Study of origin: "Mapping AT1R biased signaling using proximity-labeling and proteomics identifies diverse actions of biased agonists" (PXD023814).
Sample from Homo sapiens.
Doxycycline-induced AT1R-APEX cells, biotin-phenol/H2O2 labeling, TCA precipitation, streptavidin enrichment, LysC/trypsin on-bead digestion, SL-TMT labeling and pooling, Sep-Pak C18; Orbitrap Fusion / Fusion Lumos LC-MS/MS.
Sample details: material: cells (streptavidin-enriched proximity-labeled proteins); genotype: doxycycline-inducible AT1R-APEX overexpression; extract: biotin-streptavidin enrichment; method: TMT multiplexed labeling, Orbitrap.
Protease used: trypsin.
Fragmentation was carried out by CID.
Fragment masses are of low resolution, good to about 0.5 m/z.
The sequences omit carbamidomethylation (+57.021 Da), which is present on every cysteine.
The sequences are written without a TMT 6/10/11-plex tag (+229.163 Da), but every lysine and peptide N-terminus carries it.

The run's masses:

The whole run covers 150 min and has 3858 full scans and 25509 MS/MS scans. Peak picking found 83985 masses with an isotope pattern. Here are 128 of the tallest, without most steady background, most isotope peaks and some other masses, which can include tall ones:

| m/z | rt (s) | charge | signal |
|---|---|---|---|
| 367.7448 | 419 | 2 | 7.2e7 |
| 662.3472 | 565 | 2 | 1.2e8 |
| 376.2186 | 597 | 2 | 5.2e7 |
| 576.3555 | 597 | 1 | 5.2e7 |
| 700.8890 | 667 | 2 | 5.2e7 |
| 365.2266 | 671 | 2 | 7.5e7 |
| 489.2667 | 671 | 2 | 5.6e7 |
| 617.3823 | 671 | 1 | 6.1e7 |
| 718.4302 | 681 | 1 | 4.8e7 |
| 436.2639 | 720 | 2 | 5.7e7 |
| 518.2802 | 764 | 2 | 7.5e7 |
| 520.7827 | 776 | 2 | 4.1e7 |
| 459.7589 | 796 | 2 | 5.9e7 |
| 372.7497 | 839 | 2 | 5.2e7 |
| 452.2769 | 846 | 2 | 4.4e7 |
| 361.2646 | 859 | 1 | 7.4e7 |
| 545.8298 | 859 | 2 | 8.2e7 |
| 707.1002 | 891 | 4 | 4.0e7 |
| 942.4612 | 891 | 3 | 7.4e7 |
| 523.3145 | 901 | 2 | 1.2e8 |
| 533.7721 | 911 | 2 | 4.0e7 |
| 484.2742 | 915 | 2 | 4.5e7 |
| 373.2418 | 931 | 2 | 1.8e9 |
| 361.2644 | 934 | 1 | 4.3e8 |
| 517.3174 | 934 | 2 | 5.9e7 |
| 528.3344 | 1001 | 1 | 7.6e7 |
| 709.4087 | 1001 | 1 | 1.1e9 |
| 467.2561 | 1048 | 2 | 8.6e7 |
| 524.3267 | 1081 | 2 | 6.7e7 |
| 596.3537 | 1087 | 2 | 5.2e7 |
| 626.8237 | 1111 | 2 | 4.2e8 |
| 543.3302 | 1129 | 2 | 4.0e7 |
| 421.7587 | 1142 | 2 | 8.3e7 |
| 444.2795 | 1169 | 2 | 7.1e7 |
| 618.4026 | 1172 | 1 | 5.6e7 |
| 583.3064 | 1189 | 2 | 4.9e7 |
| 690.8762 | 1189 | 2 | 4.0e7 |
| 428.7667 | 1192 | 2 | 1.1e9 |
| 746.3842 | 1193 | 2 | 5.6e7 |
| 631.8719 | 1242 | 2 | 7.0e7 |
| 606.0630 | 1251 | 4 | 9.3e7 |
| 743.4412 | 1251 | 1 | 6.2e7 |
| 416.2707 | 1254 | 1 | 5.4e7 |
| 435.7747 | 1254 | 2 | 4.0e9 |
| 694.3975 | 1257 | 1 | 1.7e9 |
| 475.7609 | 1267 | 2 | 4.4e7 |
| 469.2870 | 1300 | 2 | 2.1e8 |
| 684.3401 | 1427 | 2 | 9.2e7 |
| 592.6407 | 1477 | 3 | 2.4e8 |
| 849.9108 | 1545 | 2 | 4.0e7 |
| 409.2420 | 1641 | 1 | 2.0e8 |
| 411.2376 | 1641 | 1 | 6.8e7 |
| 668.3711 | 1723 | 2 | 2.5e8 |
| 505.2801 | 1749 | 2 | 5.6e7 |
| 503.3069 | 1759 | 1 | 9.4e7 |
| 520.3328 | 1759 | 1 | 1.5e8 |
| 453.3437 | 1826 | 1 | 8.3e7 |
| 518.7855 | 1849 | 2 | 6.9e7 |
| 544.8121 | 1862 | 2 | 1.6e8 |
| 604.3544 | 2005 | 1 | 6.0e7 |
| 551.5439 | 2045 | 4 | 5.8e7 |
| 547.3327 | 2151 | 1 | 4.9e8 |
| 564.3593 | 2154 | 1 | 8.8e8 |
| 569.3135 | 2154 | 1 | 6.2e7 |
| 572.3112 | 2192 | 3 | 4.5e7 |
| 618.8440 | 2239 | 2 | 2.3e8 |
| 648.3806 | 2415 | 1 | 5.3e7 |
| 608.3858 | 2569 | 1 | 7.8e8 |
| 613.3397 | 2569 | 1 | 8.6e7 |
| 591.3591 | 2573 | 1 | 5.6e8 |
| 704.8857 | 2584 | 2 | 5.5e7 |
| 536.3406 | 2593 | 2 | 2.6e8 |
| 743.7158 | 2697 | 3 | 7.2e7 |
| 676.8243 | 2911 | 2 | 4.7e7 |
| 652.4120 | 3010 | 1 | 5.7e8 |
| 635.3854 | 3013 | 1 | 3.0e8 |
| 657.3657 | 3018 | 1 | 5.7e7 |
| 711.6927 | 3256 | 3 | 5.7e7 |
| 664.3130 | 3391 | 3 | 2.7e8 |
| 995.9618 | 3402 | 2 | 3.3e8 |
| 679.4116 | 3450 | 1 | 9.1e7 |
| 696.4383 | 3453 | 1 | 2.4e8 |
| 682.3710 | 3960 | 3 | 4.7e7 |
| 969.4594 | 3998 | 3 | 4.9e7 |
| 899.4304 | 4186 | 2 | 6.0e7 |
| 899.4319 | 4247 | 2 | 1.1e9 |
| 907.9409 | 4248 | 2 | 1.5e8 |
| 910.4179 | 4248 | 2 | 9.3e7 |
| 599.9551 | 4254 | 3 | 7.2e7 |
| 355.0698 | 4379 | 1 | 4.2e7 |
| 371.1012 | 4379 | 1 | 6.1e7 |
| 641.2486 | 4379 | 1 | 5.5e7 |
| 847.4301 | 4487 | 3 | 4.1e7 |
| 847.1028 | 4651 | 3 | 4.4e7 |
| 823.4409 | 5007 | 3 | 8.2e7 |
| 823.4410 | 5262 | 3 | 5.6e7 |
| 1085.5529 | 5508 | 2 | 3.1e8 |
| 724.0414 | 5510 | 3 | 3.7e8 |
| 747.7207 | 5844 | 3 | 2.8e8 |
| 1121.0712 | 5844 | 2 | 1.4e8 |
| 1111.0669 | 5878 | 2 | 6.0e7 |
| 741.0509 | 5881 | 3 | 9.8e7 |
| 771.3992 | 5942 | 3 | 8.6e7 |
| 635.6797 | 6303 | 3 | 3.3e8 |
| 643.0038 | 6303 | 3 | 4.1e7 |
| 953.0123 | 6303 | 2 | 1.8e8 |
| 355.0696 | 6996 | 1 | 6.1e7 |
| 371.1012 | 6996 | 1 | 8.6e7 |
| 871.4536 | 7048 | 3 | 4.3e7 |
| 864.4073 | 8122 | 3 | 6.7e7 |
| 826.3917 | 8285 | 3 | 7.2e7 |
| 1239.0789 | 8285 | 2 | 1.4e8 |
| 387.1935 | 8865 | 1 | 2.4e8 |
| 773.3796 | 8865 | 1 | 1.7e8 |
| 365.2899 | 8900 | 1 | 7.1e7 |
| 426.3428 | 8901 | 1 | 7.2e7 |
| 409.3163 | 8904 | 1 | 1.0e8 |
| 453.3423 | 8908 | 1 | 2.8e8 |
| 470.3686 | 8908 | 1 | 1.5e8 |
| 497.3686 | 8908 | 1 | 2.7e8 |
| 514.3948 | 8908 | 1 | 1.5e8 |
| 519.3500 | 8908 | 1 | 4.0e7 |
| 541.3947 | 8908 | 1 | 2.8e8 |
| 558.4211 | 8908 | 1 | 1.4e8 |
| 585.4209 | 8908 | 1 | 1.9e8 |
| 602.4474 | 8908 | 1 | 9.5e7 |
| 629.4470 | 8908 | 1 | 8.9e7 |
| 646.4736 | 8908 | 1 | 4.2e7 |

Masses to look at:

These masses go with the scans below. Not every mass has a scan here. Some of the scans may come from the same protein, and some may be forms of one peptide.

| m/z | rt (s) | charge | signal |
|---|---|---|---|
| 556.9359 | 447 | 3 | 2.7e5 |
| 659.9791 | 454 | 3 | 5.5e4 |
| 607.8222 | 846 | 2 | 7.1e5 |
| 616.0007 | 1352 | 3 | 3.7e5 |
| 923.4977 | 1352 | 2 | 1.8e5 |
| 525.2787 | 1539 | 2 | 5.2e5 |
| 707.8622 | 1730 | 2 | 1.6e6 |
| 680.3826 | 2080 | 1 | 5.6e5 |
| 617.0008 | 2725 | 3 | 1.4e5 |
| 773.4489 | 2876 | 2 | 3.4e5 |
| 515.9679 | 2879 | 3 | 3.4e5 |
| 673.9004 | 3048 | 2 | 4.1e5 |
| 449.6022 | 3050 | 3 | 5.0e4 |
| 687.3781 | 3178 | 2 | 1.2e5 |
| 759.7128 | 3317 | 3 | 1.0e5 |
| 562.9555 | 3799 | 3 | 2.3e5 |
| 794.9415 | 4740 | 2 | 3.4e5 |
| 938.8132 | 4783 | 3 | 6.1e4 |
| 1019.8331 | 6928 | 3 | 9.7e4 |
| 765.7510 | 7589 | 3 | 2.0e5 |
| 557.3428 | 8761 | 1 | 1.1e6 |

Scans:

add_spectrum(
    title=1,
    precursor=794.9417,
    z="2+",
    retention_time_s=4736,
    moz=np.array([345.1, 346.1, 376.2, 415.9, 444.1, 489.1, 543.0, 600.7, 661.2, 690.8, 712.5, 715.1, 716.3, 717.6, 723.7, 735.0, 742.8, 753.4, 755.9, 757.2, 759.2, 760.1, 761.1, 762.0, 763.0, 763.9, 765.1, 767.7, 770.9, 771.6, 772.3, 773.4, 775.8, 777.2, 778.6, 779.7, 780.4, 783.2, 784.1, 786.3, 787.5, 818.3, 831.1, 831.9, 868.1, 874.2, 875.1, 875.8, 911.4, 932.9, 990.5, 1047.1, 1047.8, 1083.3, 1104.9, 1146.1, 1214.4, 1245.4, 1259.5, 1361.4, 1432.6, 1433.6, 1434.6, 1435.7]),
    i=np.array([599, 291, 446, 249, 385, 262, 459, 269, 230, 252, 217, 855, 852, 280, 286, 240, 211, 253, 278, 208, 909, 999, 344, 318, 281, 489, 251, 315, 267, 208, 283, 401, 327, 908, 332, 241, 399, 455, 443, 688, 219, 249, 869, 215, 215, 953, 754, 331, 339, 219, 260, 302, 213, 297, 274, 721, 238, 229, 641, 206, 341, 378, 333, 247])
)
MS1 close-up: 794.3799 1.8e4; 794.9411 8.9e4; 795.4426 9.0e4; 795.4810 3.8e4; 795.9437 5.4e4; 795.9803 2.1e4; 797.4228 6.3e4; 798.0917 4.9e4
Best hit: DVVGN(deam)DVATILSR - 0.95
Ions assigned:
345.1 → b1+
415.9 → a2+
444.1 → b2+
543.0 → b3+
715.1 → b5+
759.2 → y7+
874.2 → y8+
1083.3 → b9-H2O+
1214.4 → b10+

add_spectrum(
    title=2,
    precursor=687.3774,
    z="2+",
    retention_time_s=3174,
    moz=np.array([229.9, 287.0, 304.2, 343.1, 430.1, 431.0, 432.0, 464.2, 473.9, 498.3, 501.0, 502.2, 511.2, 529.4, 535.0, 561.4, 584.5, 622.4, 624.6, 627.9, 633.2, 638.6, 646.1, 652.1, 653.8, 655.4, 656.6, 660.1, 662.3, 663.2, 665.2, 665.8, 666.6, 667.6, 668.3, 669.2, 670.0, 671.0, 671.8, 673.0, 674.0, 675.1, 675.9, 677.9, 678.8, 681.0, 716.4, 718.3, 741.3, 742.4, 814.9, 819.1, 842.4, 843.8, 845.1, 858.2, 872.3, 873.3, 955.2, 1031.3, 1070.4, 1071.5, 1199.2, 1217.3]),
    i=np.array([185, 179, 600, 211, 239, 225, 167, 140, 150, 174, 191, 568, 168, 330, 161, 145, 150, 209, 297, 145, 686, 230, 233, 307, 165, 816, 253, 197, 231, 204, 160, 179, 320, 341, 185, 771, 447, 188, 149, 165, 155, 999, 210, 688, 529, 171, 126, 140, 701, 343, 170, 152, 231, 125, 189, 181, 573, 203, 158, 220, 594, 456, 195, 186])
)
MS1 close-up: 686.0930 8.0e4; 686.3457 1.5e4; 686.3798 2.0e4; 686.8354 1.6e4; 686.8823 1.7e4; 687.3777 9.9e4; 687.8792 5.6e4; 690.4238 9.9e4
Best hit: LSVPDTIDER - 0.99
Ions assigned:
287.0 → y2-NH3+
304.2 → y2+
343.1 → b1+
430.1 → b2+
511.2 → b3-H2O+
529.4 → b3+
633.2 → y5+
677.9 → prec-H2O++
741.3 → b5+
742.4 → b5+ isotope
842.4 → b6+
845.1 → y7+
1031.3 → y9+
1070.4 → b8+
1071.5 → b8+ isotope

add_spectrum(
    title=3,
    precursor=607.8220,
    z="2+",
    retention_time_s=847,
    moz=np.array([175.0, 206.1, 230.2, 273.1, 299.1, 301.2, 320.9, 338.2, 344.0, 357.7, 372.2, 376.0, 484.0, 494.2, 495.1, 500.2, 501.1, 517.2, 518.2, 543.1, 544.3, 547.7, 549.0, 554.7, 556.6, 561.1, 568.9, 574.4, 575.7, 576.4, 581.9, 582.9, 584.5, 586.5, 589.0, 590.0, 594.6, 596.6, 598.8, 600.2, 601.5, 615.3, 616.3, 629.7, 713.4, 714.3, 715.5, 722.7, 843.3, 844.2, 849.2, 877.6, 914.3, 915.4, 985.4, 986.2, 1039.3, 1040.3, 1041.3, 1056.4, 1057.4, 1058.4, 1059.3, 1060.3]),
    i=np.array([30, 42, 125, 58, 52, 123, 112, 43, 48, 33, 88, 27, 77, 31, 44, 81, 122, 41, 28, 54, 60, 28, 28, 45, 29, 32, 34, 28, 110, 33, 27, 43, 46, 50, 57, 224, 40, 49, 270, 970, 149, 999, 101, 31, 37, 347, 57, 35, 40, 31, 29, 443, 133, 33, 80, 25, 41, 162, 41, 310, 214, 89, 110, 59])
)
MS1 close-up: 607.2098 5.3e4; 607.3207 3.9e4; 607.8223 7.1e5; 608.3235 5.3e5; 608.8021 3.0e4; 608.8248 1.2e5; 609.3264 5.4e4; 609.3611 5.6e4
Best hit: AAQDVYYR - 0.99
Ions assigned:
175.0 → y1+
273.1 → a1+
301.2 → b1+
338.2 → y2+
372.2 → b2+
484.0 → y3-NH3+
500.2 → b3+
501.1 → y3+
598.8 → prec-H2O++
600.2 → y4+
615.3 → b4+
616.3 → b4+ isotope
714.3 → b5+
715.5 → b5+ isotope
843.3 → y6+
914.3 → y7+
915.4 → y7+ isotope
1040.3 → b7+
1041.3 → b7+ isotope

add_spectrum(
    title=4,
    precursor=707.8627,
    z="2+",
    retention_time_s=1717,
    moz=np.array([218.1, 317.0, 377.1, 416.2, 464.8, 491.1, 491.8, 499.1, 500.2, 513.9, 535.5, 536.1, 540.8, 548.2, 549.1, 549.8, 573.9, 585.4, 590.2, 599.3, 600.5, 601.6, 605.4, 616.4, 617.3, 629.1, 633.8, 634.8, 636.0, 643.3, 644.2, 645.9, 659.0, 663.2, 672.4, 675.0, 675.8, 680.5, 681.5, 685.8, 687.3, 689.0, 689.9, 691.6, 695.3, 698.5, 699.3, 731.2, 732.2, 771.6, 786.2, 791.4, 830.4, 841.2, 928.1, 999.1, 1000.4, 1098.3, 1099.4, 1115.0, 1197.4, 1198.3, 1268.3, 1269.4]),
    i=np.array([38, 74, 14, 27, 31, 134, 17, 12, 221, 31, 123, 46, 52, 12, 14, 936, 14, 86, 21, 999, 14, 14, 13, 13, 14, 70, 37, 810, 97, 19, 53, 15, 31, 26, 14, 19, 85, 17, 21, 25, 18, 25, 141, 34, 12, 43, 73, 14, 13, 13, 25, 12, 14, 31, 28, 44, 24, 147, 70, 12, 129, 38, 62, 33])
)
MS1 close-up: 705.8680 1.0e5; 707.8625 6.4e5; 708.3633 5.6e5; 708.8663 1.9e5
Best hit: FHDPDSAVVAQ - 0.99
Ions assigned:
218.1 → y2+
317.0 → y3+
416.2 → y4+
491.1 → b7-H2O++
500.2 → b7++
513.9 → b2+
549.8 → b8++
599.3 → b9++
629.1 → b3+
634.8 → b10++
689.0 → y7+
786.2 → y8+
841.2 → b5+
928.1 → b6+
1098.3 → b8+
1099.4 → b8+ isotope
1197.4 → b9+
1198.3 → b9+ isotope
1268.3 → b10+
1269.4 → b10+ isotope

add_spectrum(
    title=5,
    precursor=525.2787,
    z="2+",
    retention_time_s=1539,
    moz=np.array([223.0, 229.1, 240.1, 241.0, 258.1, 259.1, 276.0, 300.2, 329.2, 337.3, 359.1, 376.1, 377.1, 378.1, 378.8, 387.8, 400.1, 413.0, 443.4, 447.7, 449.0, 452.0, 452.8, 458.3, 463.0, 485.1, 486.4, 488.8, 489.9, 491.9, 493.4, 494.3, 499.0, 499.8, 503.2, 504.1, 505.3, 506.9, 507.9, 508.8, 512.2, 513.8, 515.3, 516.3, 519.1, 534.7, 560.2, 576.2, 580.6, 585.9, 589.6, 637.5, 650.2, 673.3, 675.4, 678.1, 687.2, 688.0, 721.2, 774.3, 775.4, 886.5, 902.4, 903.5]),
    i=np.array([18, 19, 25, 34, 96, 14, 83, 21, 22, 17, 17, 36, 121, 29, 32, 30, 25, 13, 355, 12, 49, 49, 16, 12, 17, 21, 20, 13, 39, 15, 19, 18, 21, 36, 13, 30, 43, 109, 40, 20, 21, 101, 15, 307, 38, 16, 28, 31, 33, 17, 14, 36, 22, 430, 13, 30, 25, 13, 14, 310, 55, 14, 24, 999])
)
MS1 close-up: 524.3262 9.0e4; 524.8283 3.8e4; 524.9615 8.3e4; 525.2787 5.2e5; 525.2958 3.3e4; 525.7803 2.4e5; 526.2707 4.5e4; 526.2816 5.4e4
Best hit: VACITEQ - 0.99
Ions assigned:
258.1 → y2-H2O+
276.0 → y2+
329.2 → b1+
377.1 → y3+
378.1 → y3+ isotope
400.1 → b2+
516.3 → prec-H2O++
560.2 → b3+
650.2 → y5+
673.3 → b4+
774.3 → b5+
775.4 → b5+ isotope
903.5 → b6+

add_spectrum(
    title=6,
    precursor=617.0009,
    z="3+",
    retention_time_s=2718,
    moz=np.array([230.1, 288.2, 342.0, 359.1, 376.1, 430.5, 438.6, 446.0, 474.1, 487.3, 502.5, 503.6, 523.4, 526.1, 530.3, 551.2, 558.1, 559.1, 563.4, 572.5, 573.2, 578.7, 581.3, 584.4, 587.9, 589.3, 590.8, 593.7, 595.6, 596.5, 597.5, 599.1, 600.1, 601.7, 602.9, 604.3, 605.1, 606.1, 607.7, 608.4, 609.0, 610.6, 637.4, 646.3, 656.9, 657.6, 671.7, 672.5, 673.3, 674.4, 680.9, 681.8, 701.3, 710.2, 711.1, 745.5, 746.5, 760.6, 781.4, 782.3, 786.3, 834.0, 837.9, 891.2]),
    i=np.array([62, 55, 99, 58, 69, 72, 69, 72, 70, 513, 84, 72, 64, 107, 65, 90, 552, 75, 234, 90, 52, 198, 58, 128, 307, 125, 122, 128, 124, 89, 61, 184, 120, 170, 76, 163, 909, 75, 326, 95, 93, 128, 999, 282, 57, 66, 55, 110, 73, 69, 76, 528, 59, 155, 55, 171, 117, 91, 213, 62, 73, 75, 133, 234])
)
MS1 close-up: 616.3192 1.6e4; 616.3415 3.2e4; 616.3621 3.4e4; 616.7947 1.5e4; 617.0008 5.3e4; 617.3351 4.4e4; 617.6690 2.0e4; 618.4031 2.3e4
Best hit: ELSSTEAGSTVAGAALR - 0.99
Ions assigned:
288.2 → y2+
487.3 → y5+ or y11++
558.1 → y6+
587.9 → b10-H2O++
646.3 → b4+ or b11++
681.8 → b12++
710.2 → b13++
781.4 → b15++
837.9 → b16++

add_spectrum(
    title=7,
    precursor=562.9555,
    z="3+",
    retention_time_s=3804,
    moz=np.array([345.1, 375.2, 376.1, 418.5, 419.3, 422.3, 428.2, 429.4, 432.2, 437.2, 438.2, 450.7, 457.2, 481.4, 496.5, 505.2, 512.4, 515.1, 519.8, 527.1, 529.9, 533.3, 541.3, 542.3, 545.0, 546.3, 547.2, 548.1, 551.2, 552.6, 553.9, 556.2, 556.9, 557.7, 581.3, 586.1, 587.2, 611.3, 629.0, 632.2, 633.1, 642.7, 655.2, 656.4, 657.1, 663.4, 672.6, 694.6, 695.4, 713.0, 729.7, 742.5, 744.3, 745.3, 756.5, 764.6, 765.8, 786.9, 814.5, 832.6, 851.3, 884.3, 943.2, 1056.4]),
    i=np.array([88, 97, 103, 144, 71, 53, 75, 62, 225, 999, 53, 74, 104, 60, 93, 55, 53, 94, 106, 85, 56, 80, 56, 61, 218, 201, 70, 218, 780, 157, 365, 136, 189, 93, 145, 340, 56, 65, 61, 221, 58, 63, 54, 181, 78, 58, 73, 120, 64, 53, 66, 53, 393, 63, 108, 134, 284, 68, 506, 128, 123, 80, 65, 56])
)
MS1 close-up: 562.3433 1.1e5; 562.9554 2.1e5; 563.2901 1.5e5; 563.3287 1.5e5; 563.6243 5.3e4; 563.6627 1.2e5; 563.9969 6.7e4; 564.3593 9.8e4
Best hit: NIEIDSPYEISR with a sodium ion in place of a proton (+21.982 Da); the site is not settled - 0.90
Ions assigned:
375.2 → y3+
437.2 → y7++
457.2 → b2+
551.2 → y9++
556.9 → prec-H2O+++
581.3 → b8++
586.1 → b3+
587.2 → b3+ isotope
814.5 → b5+

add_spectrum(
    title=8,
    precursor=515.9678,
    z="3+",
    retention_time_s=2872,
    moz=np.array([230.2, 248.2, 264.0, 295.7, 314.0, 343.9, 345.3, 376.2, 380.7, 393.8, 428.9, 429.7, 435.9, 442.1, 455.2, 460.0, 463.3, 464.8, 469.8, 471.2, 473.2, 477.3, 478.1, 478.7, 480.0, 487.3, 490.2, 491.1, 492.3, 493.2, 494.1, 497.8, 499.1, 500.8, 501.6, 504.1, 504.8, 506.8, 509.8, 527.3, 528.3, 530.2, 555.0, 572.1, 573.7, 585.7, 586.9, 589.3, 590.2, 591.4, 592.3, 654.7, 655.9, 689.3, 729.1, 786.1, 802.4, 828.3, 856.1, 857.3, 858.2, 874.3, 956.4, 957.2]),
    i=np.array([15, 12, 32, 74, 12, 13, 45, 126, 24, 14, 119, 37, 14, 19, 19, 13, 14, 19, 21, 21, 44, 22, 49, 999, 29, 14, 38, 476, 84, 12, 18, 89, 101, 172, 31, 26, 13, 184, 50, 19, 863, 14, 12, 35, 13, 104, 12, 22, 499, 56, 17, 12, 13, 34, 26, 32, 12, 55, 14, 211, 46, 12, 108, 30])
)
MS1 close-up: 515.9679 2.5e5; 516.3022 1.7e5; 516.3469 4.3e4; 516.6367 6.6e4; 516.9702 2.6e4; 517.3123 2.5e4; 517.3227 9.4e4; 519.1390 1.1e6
Best hit: QEELGAVVDK - 0.99
Ions assigned:
295.7 → y3++
345.3 → y4++
376.2 → y1+
380.7 → y5++
428.9 → b6++
469.8 → b7-H2O++
473.2 → y2-H2O+
478.7 → b7++
491.1 → y2+
492.3 → y2+ isotope
528.3 → b8++
585.7 → b9++ or y9-H2O++
590.2 → y3+
591.4 → y3+ isotope
689.3 → y4+
857.3 → b6+
858.2 → b6+ isotope
956.4 → b7+
957.2 → b7+ isotope

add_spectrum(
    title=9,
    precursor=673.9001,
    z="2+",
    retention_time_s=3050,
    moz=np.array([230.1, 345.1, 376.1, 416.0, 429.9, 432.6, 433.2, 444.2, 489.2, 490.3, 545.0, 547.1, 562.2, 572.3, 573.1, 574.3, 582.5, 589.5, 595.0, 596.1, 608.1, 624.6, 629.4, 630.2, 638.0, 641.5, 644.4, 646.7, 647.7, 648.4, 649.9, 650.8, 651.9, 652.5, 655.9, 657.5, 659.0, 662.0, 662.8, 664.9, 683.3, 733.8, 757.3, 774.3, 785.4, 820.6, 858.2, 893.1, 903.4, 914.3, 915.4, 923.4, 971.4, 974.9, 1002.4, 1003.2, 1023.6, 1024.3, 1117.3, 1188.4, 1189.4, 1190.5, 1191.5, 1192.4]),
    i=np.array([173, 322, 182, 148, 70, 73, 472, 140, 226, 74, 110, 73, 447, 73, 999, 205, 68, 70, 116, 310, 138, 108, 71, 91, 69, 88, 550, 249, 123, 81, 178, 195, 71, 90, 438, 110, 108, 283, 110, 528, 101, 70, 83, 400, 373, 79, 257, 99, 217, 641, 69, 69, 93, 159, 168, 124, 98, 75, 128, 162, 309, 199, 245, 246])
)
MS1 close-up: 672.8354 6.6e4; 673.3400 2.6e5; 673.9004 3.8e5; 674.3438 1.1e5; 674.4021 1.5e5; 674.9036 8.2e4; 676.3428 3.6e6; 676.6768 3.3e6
Best hit: DVEVLEGK - 0.98
Ions assigned:
345.1 → b1+
376.1 → y1+
416.0 → a2+ or y2-NH3+
433.2 → y2+
444.2 → b2+
562.2 → y3+
573.1 → b3+
664.9 → prec-H2O++
757.3 → y5-NH3+ or a5+
774.3 → y5+
785.4 → b5+
903.4 → y6+
914.3 → b6+
915.4 → b6+ isotope
971.4 → b7+
1002.4 → y7+
1003.2 → y7+ isotope

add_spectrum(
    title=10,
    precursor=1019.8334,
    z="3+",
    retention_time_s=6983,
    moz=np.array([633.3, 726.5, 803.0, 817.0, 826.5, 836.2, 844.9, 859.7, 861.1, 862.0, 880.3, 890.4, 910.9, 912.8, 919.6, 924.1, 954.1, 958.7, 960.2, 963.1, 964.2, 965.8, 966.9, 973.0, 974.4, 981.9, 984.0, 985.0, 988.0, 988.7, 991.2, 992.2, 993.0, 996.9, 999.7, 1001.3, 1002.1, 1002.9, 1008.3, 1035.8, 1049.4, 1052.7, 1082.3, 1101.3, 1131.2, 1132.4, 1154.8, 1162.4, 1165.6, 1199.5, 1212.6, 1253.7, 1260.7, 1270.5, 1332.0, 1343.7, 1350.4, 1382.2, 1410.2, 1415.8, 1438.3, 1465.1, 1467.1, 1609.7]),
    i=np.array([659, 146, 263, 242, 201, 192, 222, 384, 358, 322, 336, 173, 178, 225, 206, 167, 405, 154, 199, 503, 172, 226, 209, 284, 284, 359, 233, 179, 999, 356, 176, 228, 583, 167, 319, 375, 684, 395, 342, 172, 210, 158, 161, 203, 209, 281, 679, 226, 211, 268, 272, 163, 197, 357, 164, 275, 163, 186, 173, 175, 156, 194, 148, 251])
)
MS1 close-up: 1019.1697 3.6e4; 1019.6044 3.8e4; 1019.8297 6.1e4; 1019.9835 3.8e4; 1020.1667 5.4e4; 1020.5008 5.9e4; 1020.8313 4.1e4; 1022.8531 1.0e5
Best hit: EEIEEEANGDIFDIEIGVSDPEK, carrying a sodium ion in place of a proton (+21.982 Da) at an undetermined site - 0.30
Ions assigned:
826.5 → y5+
859.7 → b5+
861.1 → b13++
981.9 → b15++
988.7 → b6+
1035.8 → y17++
1212.6 → b9-H2O+
1350.4 → y22++

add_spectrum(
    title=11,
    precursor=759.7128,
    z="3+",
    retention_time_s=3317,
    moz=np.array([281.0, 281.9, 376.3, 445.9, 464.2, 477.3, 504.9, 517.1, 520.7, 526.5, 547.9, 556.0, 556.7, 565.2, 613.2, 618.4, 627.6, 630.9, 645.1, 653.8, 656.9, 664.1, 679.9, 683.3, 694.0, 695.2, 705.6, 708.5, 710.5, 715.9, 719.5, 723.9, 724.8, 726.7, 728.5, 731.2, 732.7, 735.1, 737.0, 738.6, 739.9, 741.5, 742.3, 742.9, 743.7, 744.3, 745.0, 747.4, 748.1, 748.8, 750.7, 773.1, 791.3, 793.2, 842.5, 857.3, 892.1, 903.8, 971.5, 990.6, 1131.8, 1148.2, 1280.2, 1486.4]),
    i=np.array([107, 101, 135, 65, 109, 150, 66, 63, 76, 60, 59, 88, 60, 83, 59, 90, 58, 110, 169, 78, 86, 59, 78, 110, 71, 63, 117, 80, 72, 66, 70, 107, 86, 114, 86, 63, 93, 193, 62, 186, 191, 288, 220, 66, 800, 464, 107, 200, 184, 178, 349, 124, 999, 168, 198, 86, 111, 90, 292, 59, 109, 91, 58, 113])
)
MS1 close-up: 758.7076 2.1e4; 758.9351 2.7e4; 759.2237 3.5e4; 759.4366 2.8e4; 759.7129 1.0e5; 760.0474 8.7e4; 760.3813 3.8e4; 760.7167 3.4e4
Best hit: TSLVIVESADNQPETCER - 0.99
Ions assigned:
464.2 → y3+
517.1 → y8++
565.2 → y4+
653.8 → y11++
679.9 → b11++
735.1 → b12-H2O++
744.3 → b12++
791.3 → y6+
842.5 → b6+
857.3 → b14++
971.5 → b7+
1148.2 → y9+

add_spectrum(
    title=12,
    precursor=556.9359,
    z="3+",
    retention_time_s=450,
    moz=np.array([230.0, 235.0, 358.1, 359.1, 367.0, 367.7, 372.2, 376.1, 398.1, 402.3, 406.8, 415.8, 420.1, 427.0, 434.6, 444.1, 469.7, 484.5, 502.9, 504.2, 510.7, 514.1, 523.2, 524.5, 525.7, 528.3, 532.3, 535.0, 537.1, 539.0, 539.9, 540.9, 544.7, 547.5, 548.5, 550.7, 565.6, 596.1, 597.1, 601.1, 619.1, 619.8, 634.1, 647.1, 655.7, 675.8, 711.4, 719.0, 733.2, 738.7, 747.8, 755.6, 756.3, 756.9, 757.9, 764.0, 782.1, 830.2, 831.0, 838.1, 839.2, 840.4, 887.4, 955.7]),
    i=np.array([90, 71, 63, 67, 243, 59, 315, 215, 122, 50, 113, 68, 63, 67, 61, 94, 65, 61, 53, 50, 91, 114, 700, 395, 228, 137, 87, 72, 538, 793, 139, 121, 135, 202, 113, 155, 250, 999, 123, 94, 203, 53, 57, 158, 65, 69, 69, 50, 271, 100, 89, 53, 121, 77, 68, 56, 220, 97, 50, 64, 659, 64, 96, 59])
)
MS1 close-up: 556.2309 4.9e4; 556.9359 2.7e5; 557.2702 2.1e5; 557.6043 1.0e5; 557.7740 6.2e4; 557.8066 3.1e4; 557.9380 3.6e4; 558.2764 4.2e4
Best hit: QSSSYGPHGYGSGR - 0.99
Ions assigned:
367.0 → y7++
376.1 → y4+
415.8 → y8++
444.1 → y9++
504.2 → a3+
514.1 → b3-H2O+
525.7 → y10++
528.3 → b8-H2O++
532.3 → b3+
537.1 → b8++
539.0 → y5+
539.9 → y5+ isotope
565.6 → b9++
596.1 → y6+
597.1 → y6+ isotope
601.1 → b4-H2O+
619.1 → b4+
647.1 → b10++ or y13-H2O++
675.8 → b11++
733.2 → y7+
738.7 → b13-H2O++
747.8 → b13++
782.1 → b5+
830.2 → y8+
839.2 → b6+
840.4 → b6+ isotope
887.4 → y9+

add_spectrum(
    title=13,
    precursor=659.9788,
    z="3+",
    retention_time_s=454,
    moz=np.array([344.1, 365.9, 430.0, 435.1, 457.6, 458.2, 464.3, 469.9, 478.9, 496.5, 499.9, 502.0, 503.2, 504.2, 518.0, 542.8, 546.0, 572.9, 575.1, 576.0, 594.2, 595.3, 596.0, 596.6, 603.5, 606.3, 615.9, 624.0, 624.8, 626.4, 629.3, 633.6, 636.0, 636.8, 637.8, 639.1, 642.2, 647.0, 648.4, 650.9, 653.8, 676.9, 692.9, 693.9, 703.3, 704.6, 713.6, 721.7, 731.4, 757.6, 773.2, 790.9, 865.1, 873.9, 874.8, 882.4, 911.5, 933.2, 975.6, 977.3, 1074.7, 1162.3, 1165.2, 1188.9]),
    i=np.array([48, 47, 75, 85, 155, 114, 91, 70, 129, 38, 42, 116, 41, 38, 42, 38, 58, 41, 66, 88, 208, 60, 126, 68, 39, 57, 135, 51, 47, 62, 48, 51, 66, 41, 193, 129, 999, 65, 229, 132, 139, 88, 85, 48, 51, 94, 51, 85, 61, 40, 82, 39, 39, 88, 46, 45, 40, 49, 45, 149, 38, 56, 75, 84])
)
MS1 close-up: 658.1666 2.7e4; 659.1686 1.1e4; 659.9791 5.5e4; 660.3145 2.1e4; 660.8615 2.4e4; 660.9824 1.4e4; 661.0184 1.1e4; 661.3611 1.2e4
Best hit: GSGSGQ(deam)SPSSGQHGTGFGR - 0.45; alternatively GSGSGQSPSSGQ(deam)HGTGFGR - 0.40
Same sequence; the site is what is uncertain.
Ions assigned, taking the likeliest candidate:
546.0 → y11++
594.2 → y6+ or y12++
637.8 → y13++
692.9 → b13++
704.6 → b6+
721.7 → b14++ or y15-H2O++
731.4 → y7+
873.9 → b17++
975.6 → b9+

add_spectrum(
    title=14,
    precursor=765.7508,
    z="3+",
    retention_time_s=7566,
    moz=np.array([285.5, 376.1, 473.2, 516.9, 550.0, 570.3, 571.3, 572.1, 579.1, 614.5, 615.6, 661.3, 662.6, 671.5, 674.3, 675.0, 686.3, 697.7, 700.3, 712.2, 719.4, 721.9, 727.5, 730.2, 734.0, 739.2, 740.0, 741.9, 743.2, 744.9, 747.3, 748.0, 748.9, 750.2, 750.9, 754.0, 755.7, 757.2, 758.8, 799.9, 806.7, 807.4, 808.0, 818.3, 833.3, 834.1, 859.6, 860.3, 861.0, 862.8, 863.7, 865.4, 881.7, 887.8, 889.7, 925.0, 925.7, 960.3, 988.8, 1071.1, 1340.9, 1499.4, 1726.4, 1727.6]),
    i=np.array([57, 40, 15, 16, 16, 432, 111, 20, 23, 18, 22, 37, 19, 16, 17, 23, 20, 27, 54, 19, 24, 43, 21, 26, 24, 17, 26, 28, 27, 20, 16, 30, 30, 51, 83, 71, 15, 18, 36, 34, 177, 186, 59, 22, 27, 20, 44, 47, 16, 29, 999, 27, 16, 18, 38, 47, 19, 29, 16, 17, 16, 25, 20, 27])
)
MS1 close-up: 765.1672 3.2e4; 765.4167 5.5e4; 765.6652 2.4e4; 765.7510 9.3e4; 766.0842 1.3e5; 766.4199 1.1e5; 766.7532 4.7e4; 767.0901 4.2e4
Best hit: LDEIPDDEDLDLIPPK - 0.90
Ions assigned:
376.1 → y1+
570.3 → y3+
571.3 → y3+ isotope
700.3 → b4+
807.4 → b12++
863.7 → b13++
960.3 → b15++

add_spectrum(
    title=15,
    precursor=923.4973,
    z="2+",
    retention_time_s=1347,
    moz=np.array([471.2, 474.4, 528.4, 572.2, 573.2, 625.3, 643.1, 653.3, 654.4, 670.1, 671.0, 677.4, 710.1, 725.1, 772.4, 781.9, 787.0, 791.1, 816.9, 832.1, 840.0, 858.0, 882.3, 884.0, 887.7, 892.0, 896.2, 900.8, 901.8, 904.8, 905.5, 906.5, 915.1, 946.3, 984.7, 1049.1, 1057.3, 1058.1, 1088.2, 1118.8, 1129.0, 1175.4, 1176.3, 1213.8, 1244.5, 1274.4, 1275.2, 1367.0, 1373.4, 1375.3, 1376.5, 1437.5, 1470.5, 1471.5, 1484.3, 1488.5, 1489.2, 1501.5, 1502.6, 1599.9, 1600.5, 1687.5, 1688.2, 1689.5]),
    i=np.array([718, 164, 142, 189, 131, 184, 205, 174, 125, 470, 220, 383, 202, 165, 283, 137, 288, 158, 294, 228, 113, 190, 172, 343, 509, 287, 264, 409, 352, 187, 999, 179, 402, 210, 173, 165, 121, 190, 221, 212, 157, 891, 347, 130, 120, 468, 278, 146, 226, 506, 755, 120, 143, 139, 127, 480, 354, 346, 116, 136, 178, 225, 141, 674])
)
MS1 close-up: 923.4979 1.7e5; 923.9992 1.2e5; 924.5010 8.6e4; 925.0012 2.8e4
Best hit: QLTVTQQSQEEVAR - 0.99
Ions assigned:
471.2 → b2+
572.2 → b3+
643.1 → a4+
653.3 → b4-H2O+
772.4 → b5+
882.3 → b6-H2O+
946.3 → y8+
1057.3 → y9-NH3+
1175.4 → y10+
1176.3 → y10+ isotope
1274.4 → y11+
1275.2 → y11+ isotope
1375.3 → y12+
1488.5 → y13+
1501.5 → b11+
1502.6 → b11+ isotope

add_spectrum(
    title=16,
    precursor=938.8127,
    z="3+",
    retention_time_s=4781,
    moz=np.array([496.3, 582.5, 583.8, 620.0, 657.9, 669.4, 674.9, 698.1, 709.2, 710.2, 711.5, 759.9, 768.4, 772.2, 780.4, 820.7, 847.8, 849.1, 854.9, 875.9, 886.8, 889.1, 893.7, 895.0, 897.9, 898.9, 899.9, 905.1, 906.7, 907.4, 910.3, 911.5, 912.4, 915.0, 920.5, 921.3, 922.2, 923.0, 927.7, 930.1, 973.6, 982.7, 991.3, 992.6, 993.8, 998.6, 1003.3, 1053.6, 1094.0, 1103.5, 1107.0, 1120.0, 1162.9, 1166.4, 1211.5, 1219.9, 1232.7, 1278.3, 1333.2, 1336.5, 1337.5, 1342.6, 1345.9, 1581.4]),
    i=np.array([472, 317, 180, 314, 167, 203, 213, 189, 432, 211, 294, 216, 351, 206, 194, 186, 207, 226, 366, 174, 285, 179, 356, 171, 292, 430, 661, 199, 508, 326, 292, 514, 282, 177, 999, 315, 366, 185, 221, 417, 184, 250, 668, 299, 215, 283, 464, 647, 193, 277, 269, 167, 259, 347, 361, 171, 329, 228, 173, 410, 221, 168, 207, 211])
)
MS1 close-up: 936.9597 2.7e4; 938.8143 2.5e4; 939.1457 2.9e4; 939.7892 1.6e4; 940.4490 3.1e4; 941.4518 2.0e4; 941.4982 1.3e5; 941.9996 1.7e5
Best hit: GATGATTTIYAVEADGDPNAGFEK - 0.90
Ions assigned:
496.3 → y7++
583.8 → b10++
709.2 → y4+
710.2 → y4+ isotope
759.9 → b14-H2O++
780.4 → y5+ or y13-H2O++
854.9 → b16++
906.7 → y15++
991.3 → y7+
1003.3 → b9+
1053.6 → b20++
1166.4 → b10+
1219.9 → b23++ or y22-H2O++
1278.3 → y10+
1336.5 → b12+
1337.5 → b12+ isotope

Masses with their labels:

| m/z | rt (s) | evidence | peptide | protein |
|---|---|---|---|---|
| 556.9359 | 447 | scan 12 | QSSSYGPHGYGSGR | HRNR, a contaminant |
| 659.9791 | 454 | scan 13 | GSGSGQ(deam)SPSSGQHGTGFGR (site uncertain) | HRNR, a contaminant |
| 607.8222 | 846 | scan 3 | AAQDVYYR | RPN1 |
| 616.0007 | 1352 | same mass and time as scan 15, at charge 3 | QLTVTQQSQEEVAR | HIP1R |
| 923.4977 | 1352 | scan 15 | QLTVTQQSQEEVAR | HIP1R |
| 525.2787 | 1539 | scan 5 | VACITEQ | RPN1 |
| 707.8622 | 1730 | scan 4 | FHDPDSAVVAQ | SRSF11 |
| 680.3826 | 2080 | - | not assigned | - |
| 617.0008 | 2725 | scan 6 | ELSSTEAGSTVAGAALR | FKBP15 |
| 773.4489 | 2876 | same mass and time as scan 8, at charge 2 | QEELGAVVDK | HIP1R |
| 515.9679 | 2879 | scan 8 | QEELGAVVDK | HIP1R |
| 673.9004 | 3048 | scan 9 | DVEVLEGK | ANK2 |
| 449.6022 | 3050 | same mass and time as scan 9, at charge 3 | DVEVLEGK | ANK2 |
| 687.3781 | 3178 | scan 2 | LSVPDTIDER | PLS3 (or a close relative) |
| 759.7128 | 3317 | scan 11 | TSLVIVESADNQPETCER | ANK2 |
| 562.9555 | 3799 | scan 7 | NIEIDSPYEISR plus a sodium ion in place of a proton (+21.982 Da), site not determined | RPN1 |
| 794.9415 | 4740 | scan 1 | DVVGN(deam)DVATILSR | WASF2 |
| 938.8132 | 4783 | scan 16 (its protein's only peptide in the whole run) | GATGATTTIYAVEADGDPNAGFEK | CHD1 (rests on one peptide) |
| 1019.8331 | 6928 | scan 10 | EEIEEEANGDIFDIEIGVSDPEK with a sodium ion in place of a proton (+21.982 Da) (unlocalised) (only a guess) | SNX2, if the peptide is right |
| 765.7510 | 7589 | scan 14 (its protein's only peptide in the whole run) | LDEIPDDEDLDLIPPK | FAM219B (or a close relative) (rests on one peptide) |
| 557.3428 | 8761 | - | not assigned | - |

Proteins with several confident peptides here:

- Scans 3, 5 and 7: 3 peptides of Dolichyl-diphosphooligosaccharide--protein glycosyltransferase subunit 1 (RPN1, P04843). These scans cover residues 287-294, 380-391 and 475-481 of its 607 residues.
- Scans 8 and 15: 2 peptides of Huntingtin-interacting protein 1-related protein (HIP1R, O75146). These scans cover residues 474-487 and 776-785 of its 1068 residues.
- Scans 9 and 11: 2 peptides of Ankyrin-2 (ANK2, Q01484). These scans cover residues 1372-1379 and 3844-3861 of its 3957 residues.
- Scans 12 and 13: 2 peptides of Hornerin (HRNR, Q86YZ3), a common contaminant. These scans cover residues 430-448 and 554-567 of its 2850 residues.